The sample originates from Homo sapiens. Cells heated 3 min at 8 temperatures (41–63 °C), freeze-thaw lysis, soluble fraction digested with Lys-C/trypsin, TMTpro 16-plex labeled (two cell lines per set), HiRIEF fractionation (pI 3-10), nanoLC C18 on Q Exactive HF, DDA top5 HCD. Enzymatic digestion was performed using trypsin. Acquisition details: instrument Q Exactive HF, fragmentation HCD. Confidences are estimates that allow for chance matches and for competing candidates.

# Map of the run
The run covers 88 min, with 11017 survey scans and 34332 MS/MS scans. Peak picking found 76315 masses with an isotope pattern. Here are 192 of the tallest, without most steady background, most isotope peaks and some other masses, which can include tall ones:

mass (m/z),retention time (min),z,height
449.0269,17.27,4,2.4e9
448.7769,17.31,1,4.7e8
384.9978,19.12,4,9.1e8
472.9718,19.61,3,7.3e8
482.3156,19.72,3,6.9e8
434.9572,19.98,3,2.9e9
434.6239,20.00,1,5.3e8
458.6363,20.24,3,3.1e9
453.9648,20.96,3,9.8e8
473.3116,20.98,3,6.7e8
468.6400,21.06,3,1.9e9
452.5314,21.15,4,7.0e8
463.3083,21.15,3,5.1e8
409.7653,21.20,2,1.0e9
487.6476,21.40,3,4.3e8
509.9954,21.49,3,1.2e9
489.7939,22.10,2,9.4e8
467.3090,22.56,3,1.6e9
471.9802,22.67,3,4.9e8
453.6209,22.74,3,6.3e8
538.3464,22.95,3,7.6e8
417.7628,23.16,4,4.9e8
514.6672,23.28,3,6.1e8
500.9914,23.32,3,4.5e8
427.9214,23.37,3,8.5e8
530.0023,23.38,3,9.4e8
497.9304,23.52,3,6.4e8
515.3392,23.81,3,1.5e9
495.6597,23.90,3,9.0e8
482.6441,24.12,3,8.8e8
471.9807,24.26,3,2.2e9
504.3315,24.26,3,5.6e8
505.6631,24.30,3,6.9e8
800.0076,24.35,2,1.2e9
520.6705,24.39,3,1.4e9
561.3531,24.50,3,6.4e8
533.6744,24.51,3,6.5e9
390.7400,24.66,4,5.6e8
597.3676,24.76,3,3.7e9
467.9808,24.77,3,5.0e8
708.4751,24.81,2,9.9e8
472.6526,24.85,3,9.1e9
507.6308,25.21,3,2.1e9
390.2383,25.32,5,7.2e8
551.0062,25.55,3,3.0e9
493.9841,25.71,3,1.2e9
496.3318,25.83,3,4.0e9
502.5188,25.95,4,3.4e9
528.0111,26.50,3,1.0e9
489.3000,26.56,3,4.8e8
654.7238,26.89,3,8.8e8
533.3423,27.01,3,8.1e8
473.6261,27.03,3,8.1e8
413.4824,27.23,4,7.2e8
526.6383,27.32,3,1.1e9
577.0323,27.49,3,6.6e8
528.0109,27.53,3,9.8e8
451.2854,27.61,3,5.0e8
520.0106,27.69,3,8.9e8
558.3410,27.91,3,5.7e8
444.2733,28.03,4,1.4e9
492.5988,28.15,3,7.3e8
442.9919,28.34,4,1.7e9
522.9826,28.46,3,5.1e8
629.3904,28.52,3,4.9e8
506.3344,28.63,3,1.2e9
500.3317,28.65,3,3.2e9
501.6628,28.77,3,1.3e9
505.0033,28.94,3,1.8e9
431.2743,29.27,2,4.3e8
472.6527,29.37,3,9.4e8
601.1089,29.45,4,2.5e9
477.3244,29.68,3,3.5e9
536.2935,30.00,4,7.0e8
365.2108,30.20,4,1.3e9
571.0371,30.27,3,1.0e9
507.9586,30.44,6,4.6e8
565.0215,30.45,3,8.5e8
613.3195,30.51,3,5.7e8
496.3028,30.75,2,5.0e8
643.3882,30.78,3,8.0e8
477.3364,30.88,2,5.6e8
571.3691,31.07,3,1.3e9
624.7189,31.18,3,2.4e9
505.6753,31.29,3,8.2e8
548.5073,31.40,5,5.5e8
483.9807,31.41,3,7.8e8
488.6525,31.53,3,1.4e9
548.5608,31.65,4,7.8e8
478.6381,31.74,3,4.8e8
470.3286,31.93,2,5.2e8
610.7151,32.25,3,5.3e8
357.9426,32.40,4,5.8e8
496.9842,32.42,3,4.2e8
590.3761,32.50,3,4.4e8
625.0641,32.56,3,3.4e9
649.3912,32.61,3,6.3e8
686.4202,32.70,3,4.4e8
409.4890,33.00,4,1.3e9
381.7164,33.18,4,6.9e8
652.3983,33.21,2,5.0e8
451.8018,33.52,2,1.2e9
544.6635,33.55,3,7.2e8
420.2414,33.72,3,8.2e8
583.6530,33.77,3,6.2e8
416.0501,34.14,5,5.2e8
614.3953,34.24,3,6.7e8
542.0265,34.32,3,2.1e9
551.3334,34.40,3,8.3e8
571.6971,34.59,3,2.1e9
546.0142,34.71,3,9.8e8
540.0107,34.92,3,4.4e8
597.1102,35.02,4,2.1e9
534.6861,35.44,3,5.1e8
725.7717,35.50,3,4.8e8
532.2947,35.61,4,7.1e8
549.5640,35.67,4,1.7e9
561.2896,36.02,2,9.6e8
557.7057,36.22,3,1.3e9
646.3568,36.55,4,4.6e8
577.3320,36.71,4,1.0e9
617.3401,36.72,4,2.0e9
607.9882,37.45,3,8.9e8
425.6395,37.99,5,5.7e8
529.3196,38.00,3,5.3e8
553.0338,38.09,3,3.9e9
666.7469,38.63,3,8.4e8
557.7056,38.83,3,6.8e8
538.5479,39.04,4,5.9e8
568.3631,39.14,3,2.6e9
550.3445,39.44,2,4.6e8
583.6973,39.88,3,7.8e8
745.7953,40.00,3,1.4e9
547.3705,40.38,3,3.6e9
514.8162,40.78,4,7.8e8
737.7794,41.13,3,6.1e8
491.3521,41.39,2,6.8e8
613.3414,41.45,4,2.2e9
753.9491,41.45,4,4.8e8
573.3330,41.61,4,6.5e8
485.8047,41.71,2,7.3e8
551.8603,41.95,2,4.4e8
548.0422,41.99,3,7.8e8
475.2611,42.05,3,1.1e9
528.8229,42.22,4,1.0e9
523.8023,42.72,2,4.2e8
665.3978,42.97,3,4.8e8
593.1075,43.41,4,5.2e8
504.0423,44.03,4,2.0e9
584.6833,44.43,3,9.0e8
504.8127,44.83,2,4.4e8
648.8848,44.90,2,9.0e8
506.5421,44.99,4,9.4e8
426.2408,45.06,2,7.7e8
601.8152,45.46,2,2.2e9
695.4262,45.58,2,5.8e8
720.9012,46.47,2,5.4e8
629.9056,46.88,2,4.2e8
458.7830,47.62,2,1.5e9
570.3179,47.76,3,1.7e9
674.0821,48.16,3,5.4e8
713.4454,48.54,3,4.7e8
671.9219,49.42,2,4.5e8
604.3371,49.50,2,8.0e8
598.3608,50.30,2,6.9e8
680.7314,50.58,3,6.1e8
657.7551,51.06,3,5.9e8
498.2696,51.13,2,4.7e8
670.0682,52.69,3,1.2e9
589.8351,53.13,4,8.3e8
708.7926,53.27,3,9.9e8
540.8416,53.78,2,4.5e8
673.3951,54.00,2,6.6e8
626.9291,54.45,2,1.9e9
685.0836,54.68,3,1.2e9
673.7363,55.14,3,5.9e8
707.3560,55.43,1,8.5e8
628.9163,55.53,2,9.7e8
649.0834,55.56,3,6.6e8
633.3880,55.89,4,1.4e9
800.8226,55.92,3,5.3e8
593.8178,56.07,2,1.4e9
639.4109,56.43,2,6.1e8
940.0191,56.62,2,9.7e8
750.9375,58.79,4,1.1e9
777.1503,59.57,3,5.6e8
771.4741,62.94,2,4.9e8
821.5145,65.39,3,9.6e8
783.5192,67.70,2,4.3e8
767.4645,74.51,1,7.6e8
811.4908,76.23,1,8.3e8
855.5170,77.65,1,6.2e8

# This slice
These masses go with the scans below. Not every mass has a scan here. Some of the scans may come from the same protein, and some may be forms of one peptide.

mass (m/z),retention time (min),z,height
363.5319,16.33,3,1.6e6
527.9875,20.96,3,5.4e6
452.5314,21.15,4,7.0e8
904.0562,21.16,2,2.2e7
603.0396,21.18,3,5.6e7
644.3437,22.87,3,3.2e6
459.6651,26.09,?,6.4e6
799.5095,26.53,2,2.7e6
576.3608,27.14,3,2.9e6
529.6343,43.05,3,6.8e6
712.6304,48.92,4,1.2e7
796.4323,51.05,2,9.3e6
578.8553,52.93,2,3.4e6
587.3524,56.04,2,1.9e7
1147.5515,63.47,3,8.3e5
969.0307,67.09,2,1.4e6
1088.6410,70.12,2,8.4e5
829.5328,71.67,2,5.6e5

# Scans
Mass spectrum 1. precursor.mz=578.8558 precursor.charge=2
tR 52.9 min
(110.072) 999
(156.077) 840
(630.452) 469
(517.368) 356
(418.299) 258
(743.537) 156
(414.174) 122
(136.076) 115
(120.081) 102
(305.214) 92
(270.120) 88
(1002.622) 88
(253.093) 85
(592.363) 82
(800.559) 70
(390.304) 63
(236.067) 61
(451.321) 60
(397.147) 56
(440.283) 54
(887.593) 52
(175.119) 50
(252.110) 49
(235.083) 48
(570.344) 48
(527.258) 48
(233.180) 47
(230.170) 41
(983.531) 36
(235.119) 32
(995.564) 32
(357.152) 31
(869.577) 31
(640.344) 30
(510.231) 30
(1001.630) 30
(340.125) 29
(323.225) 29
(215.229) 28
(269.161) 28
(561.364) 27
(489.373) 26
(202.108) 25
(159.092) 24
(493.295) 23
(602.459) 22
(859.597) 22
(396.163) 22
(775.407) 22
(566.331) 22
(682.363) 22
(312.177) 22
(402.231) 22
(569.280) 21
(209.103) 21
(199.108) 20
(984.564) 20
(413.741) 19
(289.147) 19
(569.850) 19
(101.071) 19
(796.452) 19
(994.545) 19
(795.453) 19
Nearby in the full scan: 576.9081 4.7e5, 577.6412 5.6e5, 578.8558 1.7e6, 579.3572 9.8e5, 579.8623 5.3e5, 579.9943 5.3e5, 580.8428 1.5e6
Matches: {"(tmtpro)-LVLIGSNH": "very high, 99%"}
Fragment matches: 110.072 -> immonium H | 156.077 -> y1 | 630.452 -> b3 | 517.368 -> b2 | 418.299 -> b1 | 743.537 -> b4 | 414.174 -> y4 | 305.214 -> tag ion | 270.120 -> y2 | 253.093 -> y2-17 | 800.559 -> b5 | 390.304 -> a1 | 397.147 -> y4-17 | 887.593 -> b6 | 252.110 -> y2-18 | 570.344 -> precursor-17^2 | 527.258 -> y5 | 357.152 -> y3 | 869.577 -> b6-18 | 640.344 -> y6 | 510.231 -> y5-17 | 1001.630 -> b7 | 340.125 -> y3-17 | 489.373 -> a2 | 602.459 -> a3 | 859.597 -> a6 | 396.163 -> y4-18 | 569.850 -> precursor-18^2

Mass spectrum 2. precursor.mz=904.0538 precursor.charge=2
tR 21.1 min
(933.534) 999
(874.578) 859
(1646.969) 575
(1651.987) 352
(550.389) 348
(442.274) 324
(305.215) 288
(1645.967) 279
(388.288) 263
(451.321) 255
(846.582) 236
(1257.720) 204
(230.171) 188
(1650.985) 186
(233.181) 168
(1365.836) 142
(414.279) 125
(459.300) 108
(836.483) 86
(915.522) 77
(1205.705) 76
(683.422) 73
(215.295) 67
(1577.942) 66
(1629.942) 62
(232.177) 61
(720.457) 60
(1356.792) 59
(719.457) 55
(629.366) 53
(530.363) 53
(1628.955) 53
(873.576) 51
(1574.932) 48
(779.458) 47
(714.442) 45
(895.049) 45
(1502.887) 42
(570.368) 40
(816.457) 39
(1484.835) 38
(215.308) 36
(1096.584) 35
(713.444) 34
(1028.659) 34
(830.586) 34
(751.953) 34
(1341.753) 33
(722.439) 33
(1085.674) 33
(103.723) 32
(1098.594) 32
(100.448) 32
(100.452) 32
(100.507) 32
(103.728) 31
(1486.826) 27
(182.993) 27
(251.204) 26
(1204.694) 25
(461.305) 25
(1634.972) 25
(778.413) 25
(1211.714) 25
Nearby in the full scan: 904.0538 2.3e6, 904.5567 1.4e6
Matches: {"(tmtpro)-HK(tmtpro)PGGGDVK(tmtpro)": "very high, 99%"}
Fragment matches: 933.534 -> y7 | 874.578 -> b2 | 550.389 -> y2 | 442.274 -> b1 | 305.215 -> tag ion | 451.321 -> y1 | 846.582 -> a2 | 1257.720 -> b7 | 1365.836 -> y8 | 414.279 -> a1 | 836.483 -> y6 | 915.522 -> y7-18 | 683.422 -> y8^2 | 1356.792 -> b8 | 629.366 -> b7^2 | 530.363 -> internal K(tmtpro)P | 779.458 -> y5 | 895.049 -> precursor-18^2 | 1028.659 -> b4 | 722.439 -> y4 | 1085.674 -> b5

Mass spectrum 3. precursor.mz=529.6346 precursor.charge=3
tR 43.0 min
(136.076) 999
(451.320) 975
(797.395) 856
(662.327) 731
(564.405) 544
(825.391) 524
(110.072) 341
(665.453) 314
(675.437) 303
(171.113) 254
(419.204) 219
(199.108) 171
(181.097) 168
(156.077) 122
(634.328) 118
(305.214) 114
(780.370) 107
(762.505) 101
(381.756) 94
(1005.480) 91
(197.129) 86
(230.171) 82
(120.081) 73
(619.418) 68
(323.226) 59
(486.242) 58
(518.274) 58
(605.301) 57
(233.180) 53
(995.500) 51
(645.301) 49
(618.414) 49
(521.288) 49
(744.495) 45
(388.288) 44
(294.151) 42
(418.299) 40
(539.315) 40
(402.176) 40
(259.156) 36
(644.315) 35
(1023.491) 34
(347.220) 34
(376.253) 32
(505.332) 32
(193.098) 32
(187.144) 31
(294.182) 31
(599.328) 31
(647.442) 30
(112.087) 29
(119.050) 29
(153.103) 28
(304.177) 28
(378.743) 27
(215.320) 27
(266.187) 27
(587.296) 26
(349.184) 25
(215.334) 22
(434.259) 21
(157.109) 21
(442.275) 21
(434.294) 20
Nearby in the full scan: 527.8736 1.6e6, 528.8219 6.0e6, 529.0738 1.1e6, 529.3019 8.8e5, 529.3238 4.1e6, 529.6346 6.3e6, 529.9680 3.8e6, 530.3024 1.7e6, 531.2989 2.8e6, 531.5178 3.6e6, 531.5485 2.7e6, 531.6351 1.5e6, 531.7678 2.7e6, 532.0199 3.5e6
Matches: {"RFDVSGYPTLK(tmtpro)": "low, 50%", "RFDVSGYPTIK(tmtpro)": "low, 50%"}
Fragment matches (first sequence): 136.076 -> immonium Y | 451.320 -> y1 | 797.395 -> a7 | 662.327 -> b6 | 564.405 -> y2 | 825.391 -> b7 | 665.453 -> y3 | 171.113 -> internal PT-28 | 419.204 -> b3 | 199.108 -> internal PT | 181.097 -> internal PT-18 | 634.328 -> a6 | 305.214 -> tag ion | 762.505 -> y4 | 381.756 -> y4^2 | 1005.480 -> b9-18 | 120.081 -> immonium F | 518.274 -> b4 | 605.301 -> b5 | 995.500 -> a9 | 645.301 -> b6-17 | 744.495 -> y4-18 | 294.151 -> b5-18^2 | 402.176 -> b3-17 | 644.315 -> b6-18 | 1023.491 -> b9 | 647.442 -> y3-18 | 112.087 -> immonium R-17 | 304.177 -> b2 | 587.296 -> b5-18 | 434.294 -> y1-17

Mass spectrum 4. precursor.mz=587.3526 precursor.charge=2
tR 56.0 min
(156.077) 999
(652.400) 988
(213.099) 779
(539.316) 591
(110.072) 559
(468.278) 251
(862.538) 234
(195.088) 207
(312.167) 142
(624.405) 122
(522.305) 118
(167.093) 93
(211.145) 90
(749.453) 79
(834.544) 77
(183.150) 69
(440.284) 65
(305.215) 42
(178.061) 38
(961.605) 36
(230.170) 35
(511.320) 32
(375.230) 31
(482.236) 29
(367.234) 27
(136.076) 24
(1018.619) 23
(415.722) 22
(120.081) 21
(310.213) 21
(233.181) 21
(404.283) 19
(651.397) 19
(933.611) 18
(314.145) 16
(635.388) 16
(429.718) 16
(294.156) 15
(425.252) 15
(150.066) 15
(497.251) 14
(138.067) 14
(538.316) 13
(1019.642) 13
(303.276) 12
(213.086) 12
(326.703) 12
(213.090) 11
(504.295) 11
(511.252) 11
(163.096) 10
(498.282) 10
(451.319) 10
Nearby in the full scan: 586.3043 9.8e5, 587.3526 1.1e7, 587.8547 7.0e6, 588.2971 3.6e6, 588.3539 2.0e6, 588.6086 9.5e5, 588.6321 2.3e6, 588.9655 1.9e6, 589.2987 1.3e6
Matches: {"(tmtpro)-YALPLVGH": "very high, 99%"}
Fragment matches: 156.077 -> y1 | 652.400 -> b3 | 213.099 -> y2 | 539.316 -> b2 | 110.072 -> immonium H | 468.278 -> b1 | 862.538 -> b5 | 195.088 -> y2-18 | 312.167 -> y3 | 624.405 -> a3 | 522.305 -> y5 | 211.145 -> internal LP | 749.453 -> b4 | 834.544 -> a5 | 183.150 -> internal LP-28 | 440.284 -> a1 | 305.215 -> tag ion | 961.605 -> b6 | 511.320 -> a2 | 367.234 -> internal PLVG | 136.076 -> immonium Y | 1018.619 -> b7 | 310.213 -> internal PLV | 933.611 -> a6 | 635.388 -> y6 | 294.156 -> y3-18 | 425.252 -> y4 | 138.067 -> y1-18

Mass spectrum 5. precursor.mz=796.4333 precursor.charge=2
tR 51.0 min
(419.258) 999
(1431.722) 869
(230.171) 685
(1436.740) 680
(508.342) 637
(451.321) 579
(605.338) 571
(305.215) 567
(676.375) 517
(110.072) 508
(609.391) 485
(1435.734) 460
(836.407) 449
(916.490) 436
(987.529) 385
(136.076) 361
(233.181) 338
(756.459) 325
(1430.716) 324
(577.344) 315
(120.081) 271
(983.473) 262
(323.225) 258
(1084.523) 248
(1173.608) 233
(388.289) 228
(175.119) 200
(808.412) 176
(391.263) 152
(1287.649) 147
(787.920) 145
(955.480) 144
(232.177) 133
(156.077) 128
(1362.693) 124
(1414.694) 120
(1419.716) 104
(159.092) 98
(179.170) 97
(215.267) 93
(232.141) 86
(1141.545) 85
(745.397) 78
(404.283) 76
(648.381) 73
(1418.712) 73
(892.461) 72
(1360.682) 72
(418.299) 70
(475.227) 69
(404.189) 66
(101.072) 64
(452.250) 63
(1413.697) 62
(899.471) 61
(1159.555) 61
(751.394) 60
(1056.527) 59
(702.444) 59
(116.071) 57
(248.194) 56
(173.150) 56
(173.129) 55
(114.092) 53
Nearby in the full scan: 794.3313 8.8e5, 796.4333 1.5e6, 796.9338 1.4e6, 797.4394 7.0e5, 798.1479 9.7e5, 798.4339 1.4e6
Matches: {"(tmtpro)-NWAC(cam)FTGK(tmtpro)": "very high, 99%"}
Fragment matches: 419.258 -> b1 | 508.342 -> y2 | 451.321 -> y1 | 605.338 -> b2 | 305.215 -> tag ion | 676.375 -> b3 | 609.391 -> y3 | 836.407 -> b4 | 916.490 -> y5 | 987.529 -> y6 | 756.459 -> y4 | 577.344 -> a2 | 120.081 -> immonium F | 983.473 -> b5 | 1084.523 -> b6 | 1173.608 -> y7 | 808.412 -> a4 | 391.263 -> a1 | 787.920 -> precursor-17^2 | 955.480 -> a5 | 159.092 -> immonium W | 1141.545 -> b7 | 648.381 -> a3 | 899.471 -> y5-17 | 1056.527 -> a6

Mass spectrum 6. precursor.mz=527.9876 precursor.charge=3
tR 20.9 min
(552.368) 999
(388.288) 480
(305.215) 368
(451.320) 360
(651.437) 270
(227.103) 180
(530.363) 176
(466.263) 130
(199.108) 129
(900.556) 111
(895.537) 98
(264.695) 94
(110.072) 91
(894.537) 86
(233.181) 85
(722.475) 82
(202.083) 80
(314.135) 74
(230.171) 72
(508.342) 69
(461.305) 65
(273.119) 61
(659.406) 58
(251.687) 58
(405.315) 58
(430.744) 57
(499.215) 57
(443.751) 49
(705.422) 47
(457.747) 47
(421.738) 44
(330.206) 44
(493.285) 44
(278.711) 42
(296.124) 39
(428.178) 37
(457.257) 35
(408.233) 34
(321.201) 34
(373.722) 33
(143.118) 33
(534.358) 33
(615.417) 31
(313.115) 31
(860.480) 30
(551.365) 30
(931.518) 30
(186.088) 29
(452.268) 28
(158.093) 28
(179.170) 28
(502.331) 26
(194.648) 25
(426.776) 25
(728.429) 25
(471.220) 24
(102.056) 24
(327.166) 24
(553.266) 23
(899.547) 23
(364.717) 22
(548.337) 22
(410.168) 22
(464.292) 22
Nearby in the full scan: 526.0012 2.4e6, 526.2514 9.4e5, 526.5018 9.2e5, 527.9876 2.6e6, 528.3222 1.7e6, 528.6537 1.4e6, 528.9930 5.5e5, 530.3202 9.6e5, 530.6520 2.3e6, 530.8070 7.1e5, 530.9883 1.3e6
Matches: {"K(tmtpro)PESNAVTK(tmtpro)": "high, 95%"}
Fragment matches: 552.368 -> y2 | 305.215 -> tag ion | 451.320 -> y1 | 651.437 -> y3 | 227.103 -> internal PE | 530.363 -> b2 | 466.263 -> b6^2 | 199.108 -> internal PE-28 | 722.475 -> y4 | 202.083 -> internal SN | 314.135 -> internal PES | 273.119 -> internal SNA | 659.406 -> b3 | 405.315 -> a1 | 430.744 -> b5^2 | 499.215 -> internal PESNA | 457.747 -> b6-17^2 | 421.738 -> b5-18^2 | 330.206 -> b3^2 | 296.124 -> internal PES-18 | 428.178 -> internal PESN | 457.257 -> b6-18^2 | 321.201 -> b3-18^2 | 373.722 -> b4^2 | 534.358 -> y2-18 | 860.480 -> b5 | 931.518 -> b6 | 186.088 -> internal NA | 158.093 -> internal NA-28 | 728.429 -> b4-18 | 102.056 -> immonium E | 364.717 -> b4-18^2

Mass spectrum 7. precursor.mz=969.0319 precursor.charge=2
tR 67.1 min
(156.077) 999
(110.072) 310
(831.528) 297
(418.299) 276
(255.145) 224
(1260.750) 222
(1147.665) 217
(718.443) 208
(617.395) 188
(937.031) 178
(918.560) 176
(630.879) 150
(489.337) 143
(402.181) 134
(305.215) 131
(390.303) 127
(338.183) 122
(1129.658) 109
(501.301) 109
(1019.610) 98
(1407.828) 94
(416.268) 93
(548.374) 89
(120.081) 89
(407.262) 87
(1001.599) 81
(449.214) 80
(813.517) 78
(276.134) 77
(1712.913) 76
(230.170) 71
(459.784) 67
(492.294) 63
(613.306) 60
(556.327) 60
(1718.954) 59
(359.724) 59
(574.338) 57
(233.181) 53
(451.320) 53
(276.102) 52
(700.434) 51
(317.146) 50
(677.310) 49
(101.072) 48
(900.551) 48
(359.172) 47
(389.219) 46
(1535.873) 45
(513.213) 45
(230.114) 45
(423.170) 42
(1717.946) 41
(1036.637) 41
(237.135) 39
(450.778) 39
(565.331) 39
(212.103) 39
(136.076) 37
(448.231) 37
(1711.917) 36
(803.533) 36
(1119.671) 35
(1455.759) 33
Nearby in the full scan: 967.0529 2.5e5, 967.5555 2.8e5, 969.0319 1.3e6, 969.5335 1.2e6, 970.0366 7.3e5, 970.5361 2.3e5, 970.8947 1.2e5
Matches: {"(tmtpro)-LAQTLSTQLFQM(ox)VH": "very high, 99%"}
Fragment matches: 156.077 -> y1 | 110.072 -> immonium H | 831.528 -> b5 | 418.299 -> b1 | 255.145 -> y2 | 1260.750 -> b9 | 1147.665 -> b8 | 718.443 -> b4 | 617.395 -> b3 | 937.031 -> precursor-64^2 | 918.560 -> b6 | 489.337 -> b2 | 402.181 -> y3 | 305.215 -> tag ion | 390.303 -> a1 | 338.183 -> y3-64 | 1129.658 -> b8-18 | 1019.610 -> b7 | 1407.828 -> b10 | 120.081 -> immonium F | 1001.599 -> b7-18 | 813.517 -> b5-18 | 276.134 -> internal FQ | 613.306 -> y5-64 | 276.102 -> internal QM(ox) | 700.434 -> b4-18 | 317.146 -> internal STQ | 677.310 -> y5 | 101.072 -> immonium Q | 900.551 -> b6-18 | 389.219 -> internal QLF | 1535.873 -> b11 | 513.213 -> y4-17 | 230.114 -> internal QT | 423.170 -> internal FQM(ox) | 237.135 -> y2-18 | 212.103 -> internal QT-18 | 803.533 -> a5 | 1119.671 -> a8 | 1455.759 -> y13-64

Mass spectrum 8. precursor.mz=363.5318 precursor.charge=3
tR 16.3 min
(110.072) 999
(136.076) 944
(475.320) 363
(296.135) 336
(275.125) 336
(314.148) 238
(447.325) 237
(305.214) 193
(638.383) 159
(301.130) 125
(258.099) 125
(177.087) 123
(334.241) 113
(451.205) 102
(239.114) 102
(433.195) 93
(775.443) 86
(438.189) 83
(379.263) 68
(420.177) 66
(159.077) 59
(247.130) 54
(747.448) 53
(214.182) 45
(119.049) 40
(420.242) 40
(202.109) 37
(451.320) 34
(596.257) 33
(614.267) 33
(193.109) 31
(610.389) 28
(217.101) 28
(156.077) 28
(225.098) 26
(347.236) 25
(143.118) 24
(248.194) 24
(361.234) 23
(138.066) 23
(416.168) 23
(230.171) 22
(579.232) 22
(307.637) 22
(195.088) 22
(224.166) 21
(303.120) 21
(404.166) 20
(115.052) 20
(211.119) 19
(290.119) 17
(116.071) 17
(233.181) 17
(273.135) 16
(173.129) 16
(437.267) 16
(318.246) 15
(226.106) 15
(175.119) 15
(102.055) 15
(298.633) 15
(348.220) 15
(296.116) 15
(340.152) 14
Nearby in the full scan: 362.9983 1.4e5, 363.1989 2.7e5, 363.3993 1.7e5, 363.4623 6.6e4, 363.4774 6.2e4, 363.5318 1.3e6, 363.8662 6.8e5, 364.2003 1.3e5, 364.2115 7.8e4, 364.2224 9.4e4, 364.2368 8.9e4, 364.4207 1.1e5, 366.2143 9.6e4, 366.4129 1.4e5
Matches: {"(tmtpro)-GIYHHTG": "high, 90%"}
Fragment matches: 110.072 -> immonium H | 136.076 -> immonium Y | 475.320 -> b2 | 296.135 -> y3-18 | 275.125 -> internal HH | 314.148 -> y3 | 447.325 -> a2 | 305.214 -> tag ion | 638.383 -> b3 | 301.130 -> internal YH | 177.087 -> y2 | 334.241 -> a1 | 451.205 -> y4 | 239.114 -> internal HT | 433.195 -> y4-18 | 775.443 -> b4 | 438.189 -> internal YHH | 159.077 -> y2-18 | 247.130 -> internal HH-28 | 747.448 -> a4 | 596.257 -> y5-18 | 614.267 -> y5 | 610.389 -> a3 | 217.101 -> y4-18^2 | 307.637 -> y5^2 | 211.119 -> internal HT-28 | 273.135 -> internal YH-28 | 226.106 -> y4^2 | 298.633 -> y5-18^2

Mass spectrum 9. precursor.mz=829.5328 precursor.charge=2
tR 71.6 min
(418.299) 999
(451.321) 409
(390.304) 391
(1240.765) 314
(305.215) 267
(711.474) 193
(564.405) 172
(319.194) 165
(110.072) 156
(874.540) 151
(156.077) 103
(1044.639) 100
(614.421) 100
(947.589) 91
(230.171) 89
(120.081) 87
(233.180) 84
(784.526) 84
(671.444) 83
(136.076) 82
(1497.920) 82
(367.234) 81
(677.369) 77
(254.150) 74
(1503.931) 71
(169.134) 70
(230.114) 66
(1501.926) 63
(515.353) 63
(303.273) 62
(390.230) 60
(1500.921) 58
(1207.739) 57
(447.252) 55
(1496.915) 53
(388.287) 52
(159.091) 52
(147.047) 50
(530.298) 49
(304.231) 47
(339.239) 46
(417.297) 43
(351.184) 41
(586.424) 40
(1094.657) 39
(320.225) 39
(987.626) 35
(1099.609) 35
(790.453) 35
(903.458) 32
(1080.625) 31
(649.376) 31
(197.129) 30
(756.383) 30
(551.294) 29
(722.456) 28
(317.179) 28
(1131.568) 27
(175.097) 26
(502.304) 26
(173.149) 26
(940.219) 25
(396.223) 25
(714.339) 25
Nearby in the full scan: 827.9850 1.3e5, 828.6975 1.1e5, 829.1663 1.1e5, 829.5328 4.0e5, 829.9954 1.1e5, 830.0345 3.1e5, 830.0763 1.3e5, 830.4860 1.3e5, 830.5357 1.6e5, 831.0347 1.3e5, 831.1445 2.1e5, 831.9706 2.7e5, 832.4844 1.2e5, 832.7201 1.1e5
Matches: {"(tmtpro)-LPVGLYFIK(tmtpro)": "very high, 99%"}
Fragment matches: 418.299 -> b1 | 451.321 -> y1 | 390.304 -> a1 | 1240.765 -> y8 | 305.215 -> tag ion | 711.474 -> y3 | 564.405 -> y2 | 874.540 -> y4 | 1044.639 -> y6 | 614.421 -> b3 | 947.589 -> b6 | 120.081 -> immonium F | 784.526 -> b5 | 671.444 -> b4 | 136.076 -> immonium Y | 367.234 -> internal PVGL | 677.369 -> internal PVGLYF | 254.150 -> internal PVG | 169.134 -> internal PV-28 | 515.353 -> b2 | 1207.739 -> b8 | 530.298 -> internal PVGLY | 586.424 -> a3 | 1094.657 -> b7 | 987.626 -> y5 | 197.129 -> internal PV

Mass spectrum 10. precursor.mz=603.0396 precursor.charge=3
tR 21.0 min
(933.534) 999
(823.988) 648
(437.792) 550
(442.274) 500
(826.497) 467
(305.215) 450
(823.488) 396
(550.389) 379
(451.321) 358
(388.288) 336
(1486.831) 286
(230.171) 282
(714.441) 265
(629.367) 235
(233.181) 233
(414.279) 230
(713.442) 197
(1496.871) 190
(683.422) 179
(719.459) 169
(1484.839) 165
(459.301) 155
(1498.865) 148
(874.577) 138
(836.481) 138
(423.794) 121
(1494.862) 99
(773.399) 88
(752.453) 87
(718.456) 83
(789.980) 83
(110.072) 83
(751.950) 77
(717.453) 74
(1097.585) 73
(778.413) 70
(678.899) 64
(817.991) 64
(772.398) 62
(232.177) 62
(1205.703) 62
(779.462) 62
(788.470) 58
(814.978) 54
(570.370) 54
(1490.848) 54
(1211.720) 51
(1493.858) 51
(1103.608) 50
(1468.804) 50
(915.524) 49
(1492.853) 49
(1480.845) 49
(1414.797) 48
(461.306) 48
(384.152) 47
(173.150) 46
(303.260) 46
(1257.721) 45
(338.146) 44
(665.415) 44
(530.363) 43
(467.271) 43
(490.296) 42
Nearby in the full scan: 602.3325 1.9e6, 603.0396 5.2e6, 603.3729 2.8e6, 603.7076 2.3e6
Same neutral mass as scan 2, in a different charge state and at about the same time. The peaks in common include scan 2's b7, b7^2, y1, y2, y5, y6, y7 and y8^2.
Matches: {"(tmtpro)-HK(tmtpro)PGGGDVK(tmtpro)": "very high, 99%"}
Fragment matches: 933.534 -> y7 | 437.792 -> b2^2 | 442.274 -> b1 | 305.215 -> tag ion | 550.389 -> y2 | 451.321 -> y1 | 629.367 -> b7^2 | 414.279 -> a1 | 683.422 -> y8^2 | 874.577 -> b2 | 836.481 -> y6 | 110.072 -> immonium H | 678.899 -> b8^2 | 779.462 -> y5 | 915.524 -> y7-18 | 384.152 -> internal PGGGD | 1257.721 -> b7 | 665.415 -> y3 | 467.271 -> y7^2

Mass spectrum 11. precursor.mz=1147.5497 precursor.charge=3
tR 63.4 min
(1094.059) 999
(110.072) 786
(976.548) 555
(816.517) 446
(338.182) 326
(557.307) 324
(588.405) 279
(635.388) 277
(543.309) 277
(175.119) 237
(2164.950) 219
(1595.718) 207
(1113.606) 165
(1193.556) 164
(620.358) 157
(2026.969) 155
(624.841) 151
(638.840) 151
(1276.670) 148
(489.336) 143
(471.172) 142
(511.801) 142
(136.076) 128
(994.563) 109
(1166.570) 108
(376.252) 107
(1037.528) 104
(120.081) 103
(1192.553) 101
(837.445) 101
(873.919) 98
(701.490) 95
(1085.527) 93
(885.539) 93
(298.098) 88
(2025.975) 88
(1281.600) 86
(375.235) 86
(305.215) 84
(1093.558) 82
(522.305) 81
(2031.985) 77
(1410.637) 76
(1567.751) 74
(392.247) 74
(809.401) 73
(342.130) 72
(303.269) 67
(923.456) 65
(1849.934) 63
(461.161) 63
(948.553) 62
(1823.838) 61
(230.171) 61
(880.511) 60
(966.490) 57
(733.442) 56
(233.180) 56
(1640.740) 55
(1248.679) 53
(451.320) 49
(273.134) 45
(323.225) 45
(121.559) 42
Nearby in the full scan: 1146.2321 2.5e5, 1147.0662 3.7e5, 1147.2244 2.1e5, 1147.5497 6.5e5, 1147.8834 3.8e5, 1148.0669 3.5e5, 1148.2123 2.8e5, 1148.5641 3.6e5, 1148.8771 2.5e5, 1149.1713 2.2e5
Matches: {"(tmtpro)-ALVLDC(cam)HYPEDEVGQEDEAESDIFSIR": "very high, 99%"}
Fragment matches: 110.072 -> immonium H | 976.548 -> b6 | 816.517 -> b5 | 557.307 -> b7^2 | 588.405 -> b3 | 635.388 -> y5 | 175.119 -> y1 | 2164.950 -> y19 | 1595.718 -> y14 | 1113.606 -> b7 | 1193.556 -> b18-18^2 | 638.840 -> b8^2 | 1276.670 -> b8 | 489.336 -> b2 | 471.172 -> internal PEDE | 136.076 -> immonium Y | 1166.570 -> y10 | 376.252 -> b1 | 1037.528 -> y9 | 120.081 -> immonium F | 837.445 -> y7 | 873.919 -> b12^2 | 701.490 -> b4 | 298.098 -> internal C(cam)H | 1281.600 -> y11 | 375.235 -> y3 | 305.215 -> tag ion | 522.305 -> y4 | 1410.637 -> y12 | 809.401 -> b11^2 | 342.130 -> internal PED | 923.456 -> b13^2 | 461.161 -> internal C(cam)HY | 948.553 -> a6 | 1823.838 -> y16 | 966.490 -> y8 | 1248.679 -> a8

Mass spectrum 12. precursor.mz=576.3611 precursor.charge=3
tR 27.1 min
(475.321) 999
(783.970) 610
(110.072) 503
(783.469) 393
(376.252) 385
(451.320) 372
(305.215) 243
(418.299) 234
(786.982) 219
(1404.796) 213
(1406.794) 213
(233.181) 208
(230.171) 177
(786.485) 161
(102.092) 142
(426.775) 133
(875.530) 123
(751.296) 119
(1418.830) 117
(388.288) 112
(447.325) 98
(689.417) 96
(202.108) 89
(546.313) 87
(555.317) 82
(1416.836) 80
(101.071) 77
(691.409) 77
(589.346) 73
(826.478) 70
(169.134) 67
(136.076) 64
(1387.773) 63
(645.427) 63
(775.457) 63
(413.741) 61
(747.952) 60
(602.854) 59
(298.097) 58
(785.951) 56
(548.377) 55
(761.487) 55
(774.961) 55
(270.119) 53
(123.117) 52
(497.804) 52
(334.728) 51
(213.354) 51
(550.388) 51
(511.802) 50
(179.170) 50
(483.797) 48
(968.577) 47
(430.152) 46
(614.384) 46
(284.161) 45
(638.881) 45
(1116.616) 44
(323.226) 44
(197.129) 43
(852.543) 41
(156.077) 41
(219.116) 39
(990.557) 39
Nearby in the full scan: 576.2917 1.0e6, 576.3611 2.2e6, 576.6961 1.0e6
Matches: {"(tmtpro)-K(tmtpro)DGGPNVK(tmtpro)": "high, 90%"}
Fragment matches: 451.320 -> y1 | 305.215 -> tag ion | 426.775 -> b2^2 | 875.530 -> y6 | 589.346 -> b6^2 | 761.487 -> y4 | 550.388 -> y2 | 483.797 -> b4^2 | 638.881 -> b7^2 | 852.543 -> b2 | 990.557 -> y7

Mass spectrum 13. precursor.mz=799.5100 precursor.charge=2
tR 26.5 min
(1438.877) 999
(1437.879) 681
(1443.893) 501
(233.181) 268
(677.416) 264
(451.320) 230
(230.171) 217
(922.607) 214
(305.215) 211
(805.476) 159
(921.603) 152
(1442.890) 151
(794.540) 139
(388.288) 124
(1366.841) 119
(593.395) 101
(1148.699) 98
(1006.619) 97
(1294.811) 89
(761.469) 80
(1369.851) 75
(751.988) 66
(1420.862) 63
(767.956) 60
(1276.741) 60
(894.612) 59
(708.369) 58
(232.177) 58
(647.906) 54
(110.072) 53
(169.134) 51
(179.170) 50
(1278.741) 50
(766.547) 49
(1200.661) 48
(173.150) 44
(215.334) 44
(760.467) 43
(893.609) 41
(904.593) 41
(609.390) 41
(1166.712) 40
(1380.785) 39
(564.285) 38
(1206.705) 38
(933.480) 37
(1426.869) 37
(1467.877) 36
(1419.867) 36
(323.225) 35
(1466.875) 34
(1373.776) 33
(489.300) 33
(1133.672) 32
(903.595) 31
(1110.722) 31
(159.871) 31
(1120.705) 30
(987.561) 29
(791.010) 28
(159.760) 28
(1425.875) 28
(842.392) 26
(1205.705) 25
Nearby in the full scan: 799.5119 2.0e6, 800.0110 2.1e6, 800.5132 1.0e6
Matches: none found

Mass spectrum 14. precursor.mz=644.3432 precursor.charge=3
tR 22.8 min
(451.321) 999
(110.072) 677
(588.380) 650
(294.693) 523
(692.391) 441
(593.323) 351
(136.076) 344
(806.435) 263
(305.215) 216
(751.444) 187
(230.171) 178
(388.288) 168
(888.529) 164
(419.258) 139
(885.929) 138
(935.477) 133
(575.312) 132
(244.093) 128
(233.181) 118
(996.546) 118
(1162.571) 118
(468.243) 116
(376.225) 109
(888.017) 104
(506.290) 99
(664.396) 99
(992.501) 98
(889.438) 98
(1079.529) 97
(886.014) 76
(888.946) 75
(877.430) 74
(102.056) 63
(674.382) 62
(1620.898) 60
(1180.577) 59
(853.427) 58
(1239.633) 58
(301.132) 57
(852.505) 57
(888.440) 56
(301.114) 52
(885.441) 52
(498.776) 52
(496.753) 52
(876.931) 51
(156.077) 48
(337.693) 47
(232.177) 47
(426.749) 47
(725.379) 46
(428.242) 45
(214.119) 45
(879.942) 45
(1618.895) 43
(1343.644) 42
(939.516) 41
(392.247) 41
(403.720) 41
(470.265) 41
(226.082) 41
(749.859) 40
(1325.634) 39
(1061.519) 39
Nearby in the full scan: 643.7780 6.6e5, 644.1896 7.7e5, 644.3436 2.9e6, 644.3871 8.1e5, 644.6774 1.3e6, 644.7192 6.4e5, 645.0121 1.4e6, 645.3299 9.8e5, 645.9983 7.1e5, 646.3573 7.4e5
Matches: {"(tmtpro)-NSSVNEGSTYHK(tmtpro)": "very high, 99%"}
Fragment matches: 451.321 -> y1 | 110.072 -> immonium H | 588.380 -> y2 | 294.693 -> y2^2 | 692.391 -> b4 | 593.323 -> b3 | 136.076 -> immonium Y | 806.435 -> b5 | 305.215 -> tag ion | 751.444 -> y3 | 419.258 -> b1 | 935.477 -> b6 | 575.312 -> b3-18 | 244.093 -> internal NE | 996.546 -> y6 | 1162.571 -> b9-18 | 376.225 -> y3^2 | 506.290 -> b2 | 664.396 -> a4 | 992.501 -> b7 | 1079.529 -> b8 | 102.056 -> immonium E | 674.382 -> b4-18 | 1180.577 -> b9 | 1239.633 -> y8 | 301.132 -> internal YH | 301.114 -> internal NEG | 498.776 -> y6^2 | 426.749 -> y4^2 | 214.119 -> internal VN | 1343.644 -> b10 | 939.516 -> y5 | 470.265 -> y5^2 | 226.082 -> internal NE-18 | 1325.634 -> b10-18 | 1061.519 -> b8-18

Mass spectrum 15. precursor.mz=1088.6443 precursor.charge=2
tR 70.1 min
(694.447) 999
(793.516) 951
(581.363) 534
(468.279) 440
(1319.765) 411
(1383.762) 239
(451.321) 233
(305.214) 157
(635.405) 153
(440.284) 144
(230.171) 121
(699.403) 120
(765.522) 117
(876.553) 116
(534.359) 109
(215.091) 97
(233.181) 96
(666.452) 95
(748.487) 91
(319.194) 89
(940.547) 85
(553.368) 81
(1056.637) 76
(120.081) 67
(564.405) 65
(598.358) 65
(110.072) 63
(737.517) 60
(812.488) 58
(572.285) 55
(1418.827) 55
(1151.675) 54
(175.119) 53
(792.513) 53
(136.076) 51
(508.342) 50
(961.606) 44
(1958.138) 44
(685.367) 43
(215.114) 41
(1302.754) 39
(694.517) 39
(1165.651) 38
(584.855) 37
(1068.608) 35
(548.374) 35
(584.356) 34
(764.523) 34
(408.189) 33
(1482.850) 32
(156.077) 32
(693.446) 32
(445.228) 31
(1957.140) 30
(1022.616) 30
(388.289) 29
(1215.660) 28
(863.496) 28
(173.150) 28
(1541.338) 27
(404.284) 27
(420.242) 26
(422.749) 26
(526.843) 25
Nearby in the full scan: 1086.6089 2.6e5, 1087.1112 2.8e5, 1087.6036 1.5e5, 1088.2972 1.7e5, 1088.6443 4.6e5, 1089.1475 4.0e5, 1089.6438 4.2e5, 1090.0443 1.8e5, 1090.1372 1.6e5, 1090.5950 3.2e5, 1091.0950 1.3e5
Matches: {"(tmtpro)-YLLVPAFQGALTM(ox)K(tmtpro)": "very high, 99%"}
Fragment matches: 694.447 -> b3 | 793.516 -> b4 | 581.363 -> b2 | 468.279 -> b1 | 1319.765 -> y10-64 | 1383.762 -> y10 | 451.321 -> y1 | 305.214 -> tag ion | 635.405 -> y3-64 | 440.284 -> a1 | 699.403 -> y3 | 765.522 -> a4 | 876.553 -> y6-64 | 534.359 -> y2-64 | 666.452 -> a3 | 748.487 -> y4-64 | 940.547 -> y6 | 553.368 -> a2 | 1056.637 -> precursor-64^2 | 120.081 -> immonium F | 598.358 -> y2 | 812.488 -> y4 | 572.285 -> internal PAFQGA | 1418.827 -> y11-64 | 1151.675 -> y8-64 | 136.076 -> immonium Y | 961.606 -> b6 | 1068.608 -> y7

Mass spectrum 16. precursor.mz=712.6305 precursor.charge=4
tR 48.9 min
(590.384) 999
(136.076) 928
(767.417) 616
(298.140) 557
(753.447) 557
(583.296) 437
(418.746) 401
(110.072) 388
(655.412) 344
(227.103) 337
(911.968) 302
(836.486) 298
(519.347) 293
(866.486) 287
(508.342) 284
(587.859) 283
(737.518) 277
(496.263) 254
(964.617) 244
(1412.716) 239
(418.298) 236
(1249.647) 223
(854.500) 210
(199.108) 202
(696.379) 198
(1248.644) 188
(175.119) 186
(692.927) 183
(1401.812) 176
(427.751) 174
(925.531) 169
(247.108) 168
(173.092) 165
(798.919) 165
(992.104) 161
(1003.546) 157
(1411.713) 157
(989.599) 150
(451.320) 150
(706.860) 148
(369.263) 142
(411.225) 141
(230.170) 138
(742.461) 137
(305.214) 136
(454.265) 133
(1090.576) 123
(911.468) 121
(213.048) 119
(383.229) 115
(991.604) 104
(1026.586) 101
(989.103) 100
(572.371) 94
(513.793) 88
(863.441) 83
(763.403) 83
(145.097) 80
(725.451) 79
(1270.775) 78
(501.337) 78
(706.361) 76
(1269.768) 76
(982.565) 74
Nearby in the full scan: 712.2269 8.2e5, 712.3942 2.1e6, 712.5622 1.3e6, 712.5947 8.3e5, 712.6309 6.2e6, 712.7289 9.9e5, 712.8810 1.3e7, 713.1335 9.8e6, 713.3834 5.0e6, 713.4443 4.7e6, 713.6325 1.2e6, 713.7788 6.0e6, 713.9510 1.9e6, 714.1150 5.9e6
Matches: {"(tmtpro)-LTAYTATPEAIYGTSHVAISPSHR": "very high, 99%"}
Fragment matches: 590.384 -> b3 | 136.076 -> immonium Y | 767.417 -> y7 | 298.140 -> internal PEA | 753.447 -> b4 | 583.296 -> y5 | 110.072 -> immonium H | 227.103 -> internal PE | 836.486 -> b5-18 | 519.347 -> b2 | 866.486 -> y8 | 496.263 -> y4 | 1412.716 -> y13+i | 418.298 -> b1 | 1249.647 -> y12+i | 854.500 -> b5 | 199.108 -> internal TP | 696.379 -> y6 | 1248.644 -> y12 | 175.119 -> y1 | 925.531 -> b6 | 173.092 -> internal TA | 1003.546 -> y9 | 1411.713 -> y13 | 411.225 -> internal PEAI | 305.214 -> tag ion | 1090.576 -> y10 | 911.468 -> y17^2 | 1026.586 -> b7 | 572.371 -> b3-18 | 145.097 -> internal TA-28 | 725.451 -> a4 | 501.337 -> b2-18 | 706.361 -> y13^2

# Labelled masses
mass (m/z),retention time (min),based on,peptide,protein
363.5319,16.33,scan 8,(tmtpro)-GIYHHTG,CTSC
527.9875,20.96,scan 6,K(tmtpro)PESNAVTK(tmtpro),MAP4
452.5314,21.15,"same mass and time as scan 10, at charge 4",(tmtpro)-HK(tmtpro)PGGGDVK(tmtpro),MAP4
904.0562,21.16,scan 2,(tmtpro)-HK(tmtpro)PGGGDVK(tmtpro),MAP4
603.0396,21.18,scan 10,(tmtpro)-HK(tmtpro)PGGGDVK(tmtpro),MAP4
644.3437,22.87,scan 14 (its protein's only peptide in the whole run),(tmtpro)-NSSVNEGSTYHK(tmtpro),PPP1R12A (rests on one peptide)
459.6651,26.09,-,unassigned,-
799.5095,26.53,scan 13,unassigned,-
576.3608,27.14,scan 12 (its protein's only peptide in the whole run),(tmtpro)-K(tmtpro)DGGPNVK(tmtpro),SMARCC2 (rests on one peptide)
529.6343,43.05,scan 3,RFDVSGYPTLK(tmtpro) (I or L uncertain),PDIA4
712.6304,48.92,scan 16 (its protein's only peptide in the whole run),(tmtpro)-LTAYTATPEAIYGTSHVAISPSHR,LARS2 (rests on one peptide)
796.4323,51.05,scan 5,(tmtpro)-NWAC(cam)FTGK(tmtpro),CTSC
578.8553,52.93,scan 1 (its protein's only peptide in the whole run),(tmtpro)-LVLIGSNH,SEC16A (rests on one peptide)
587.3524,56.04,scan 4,(tmtpro)-YALPLVGH,PDIA4
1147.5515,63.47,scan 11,(tmtpro)-ALVLDC(cam)HYPEDEVGQEDEAESDIFSIR,C1QBP
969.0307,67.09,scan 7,(tmtpro)-LAQTLSTQLFQM(ox)VH,ARFIP1
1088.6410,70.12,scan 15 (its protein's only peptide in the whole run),(tmtpro)-YLLVPAFQGALTM(ox)K(tmtpro),IGBP1 (rests on one peptide)
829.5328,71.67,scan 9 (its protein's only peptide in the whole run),(tmtpro)-LPVGLYFIK(tmtpro),ITGA4 (rests on one peptide)

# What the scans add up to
- Scans 2, 6 and 10: 2 peptides of Microtubule-associated protein 4 (MAP4, P27816). These scans cover residues 968-976 and 1047-1055 of its 1152 residues.
- Scans 3 and 4: 2 peptides of Protein disulfide-isomerase A4 (PDIA4, P13667). These scans cover residues 131-141 and 392-399 of its 645 residues.
- Scans 5 and 8: 2 peptides of Dipeptidyl peptidase 1 (CTSC, P53634). These scans cover residues 133-140 and 386-392 of its 463 residues.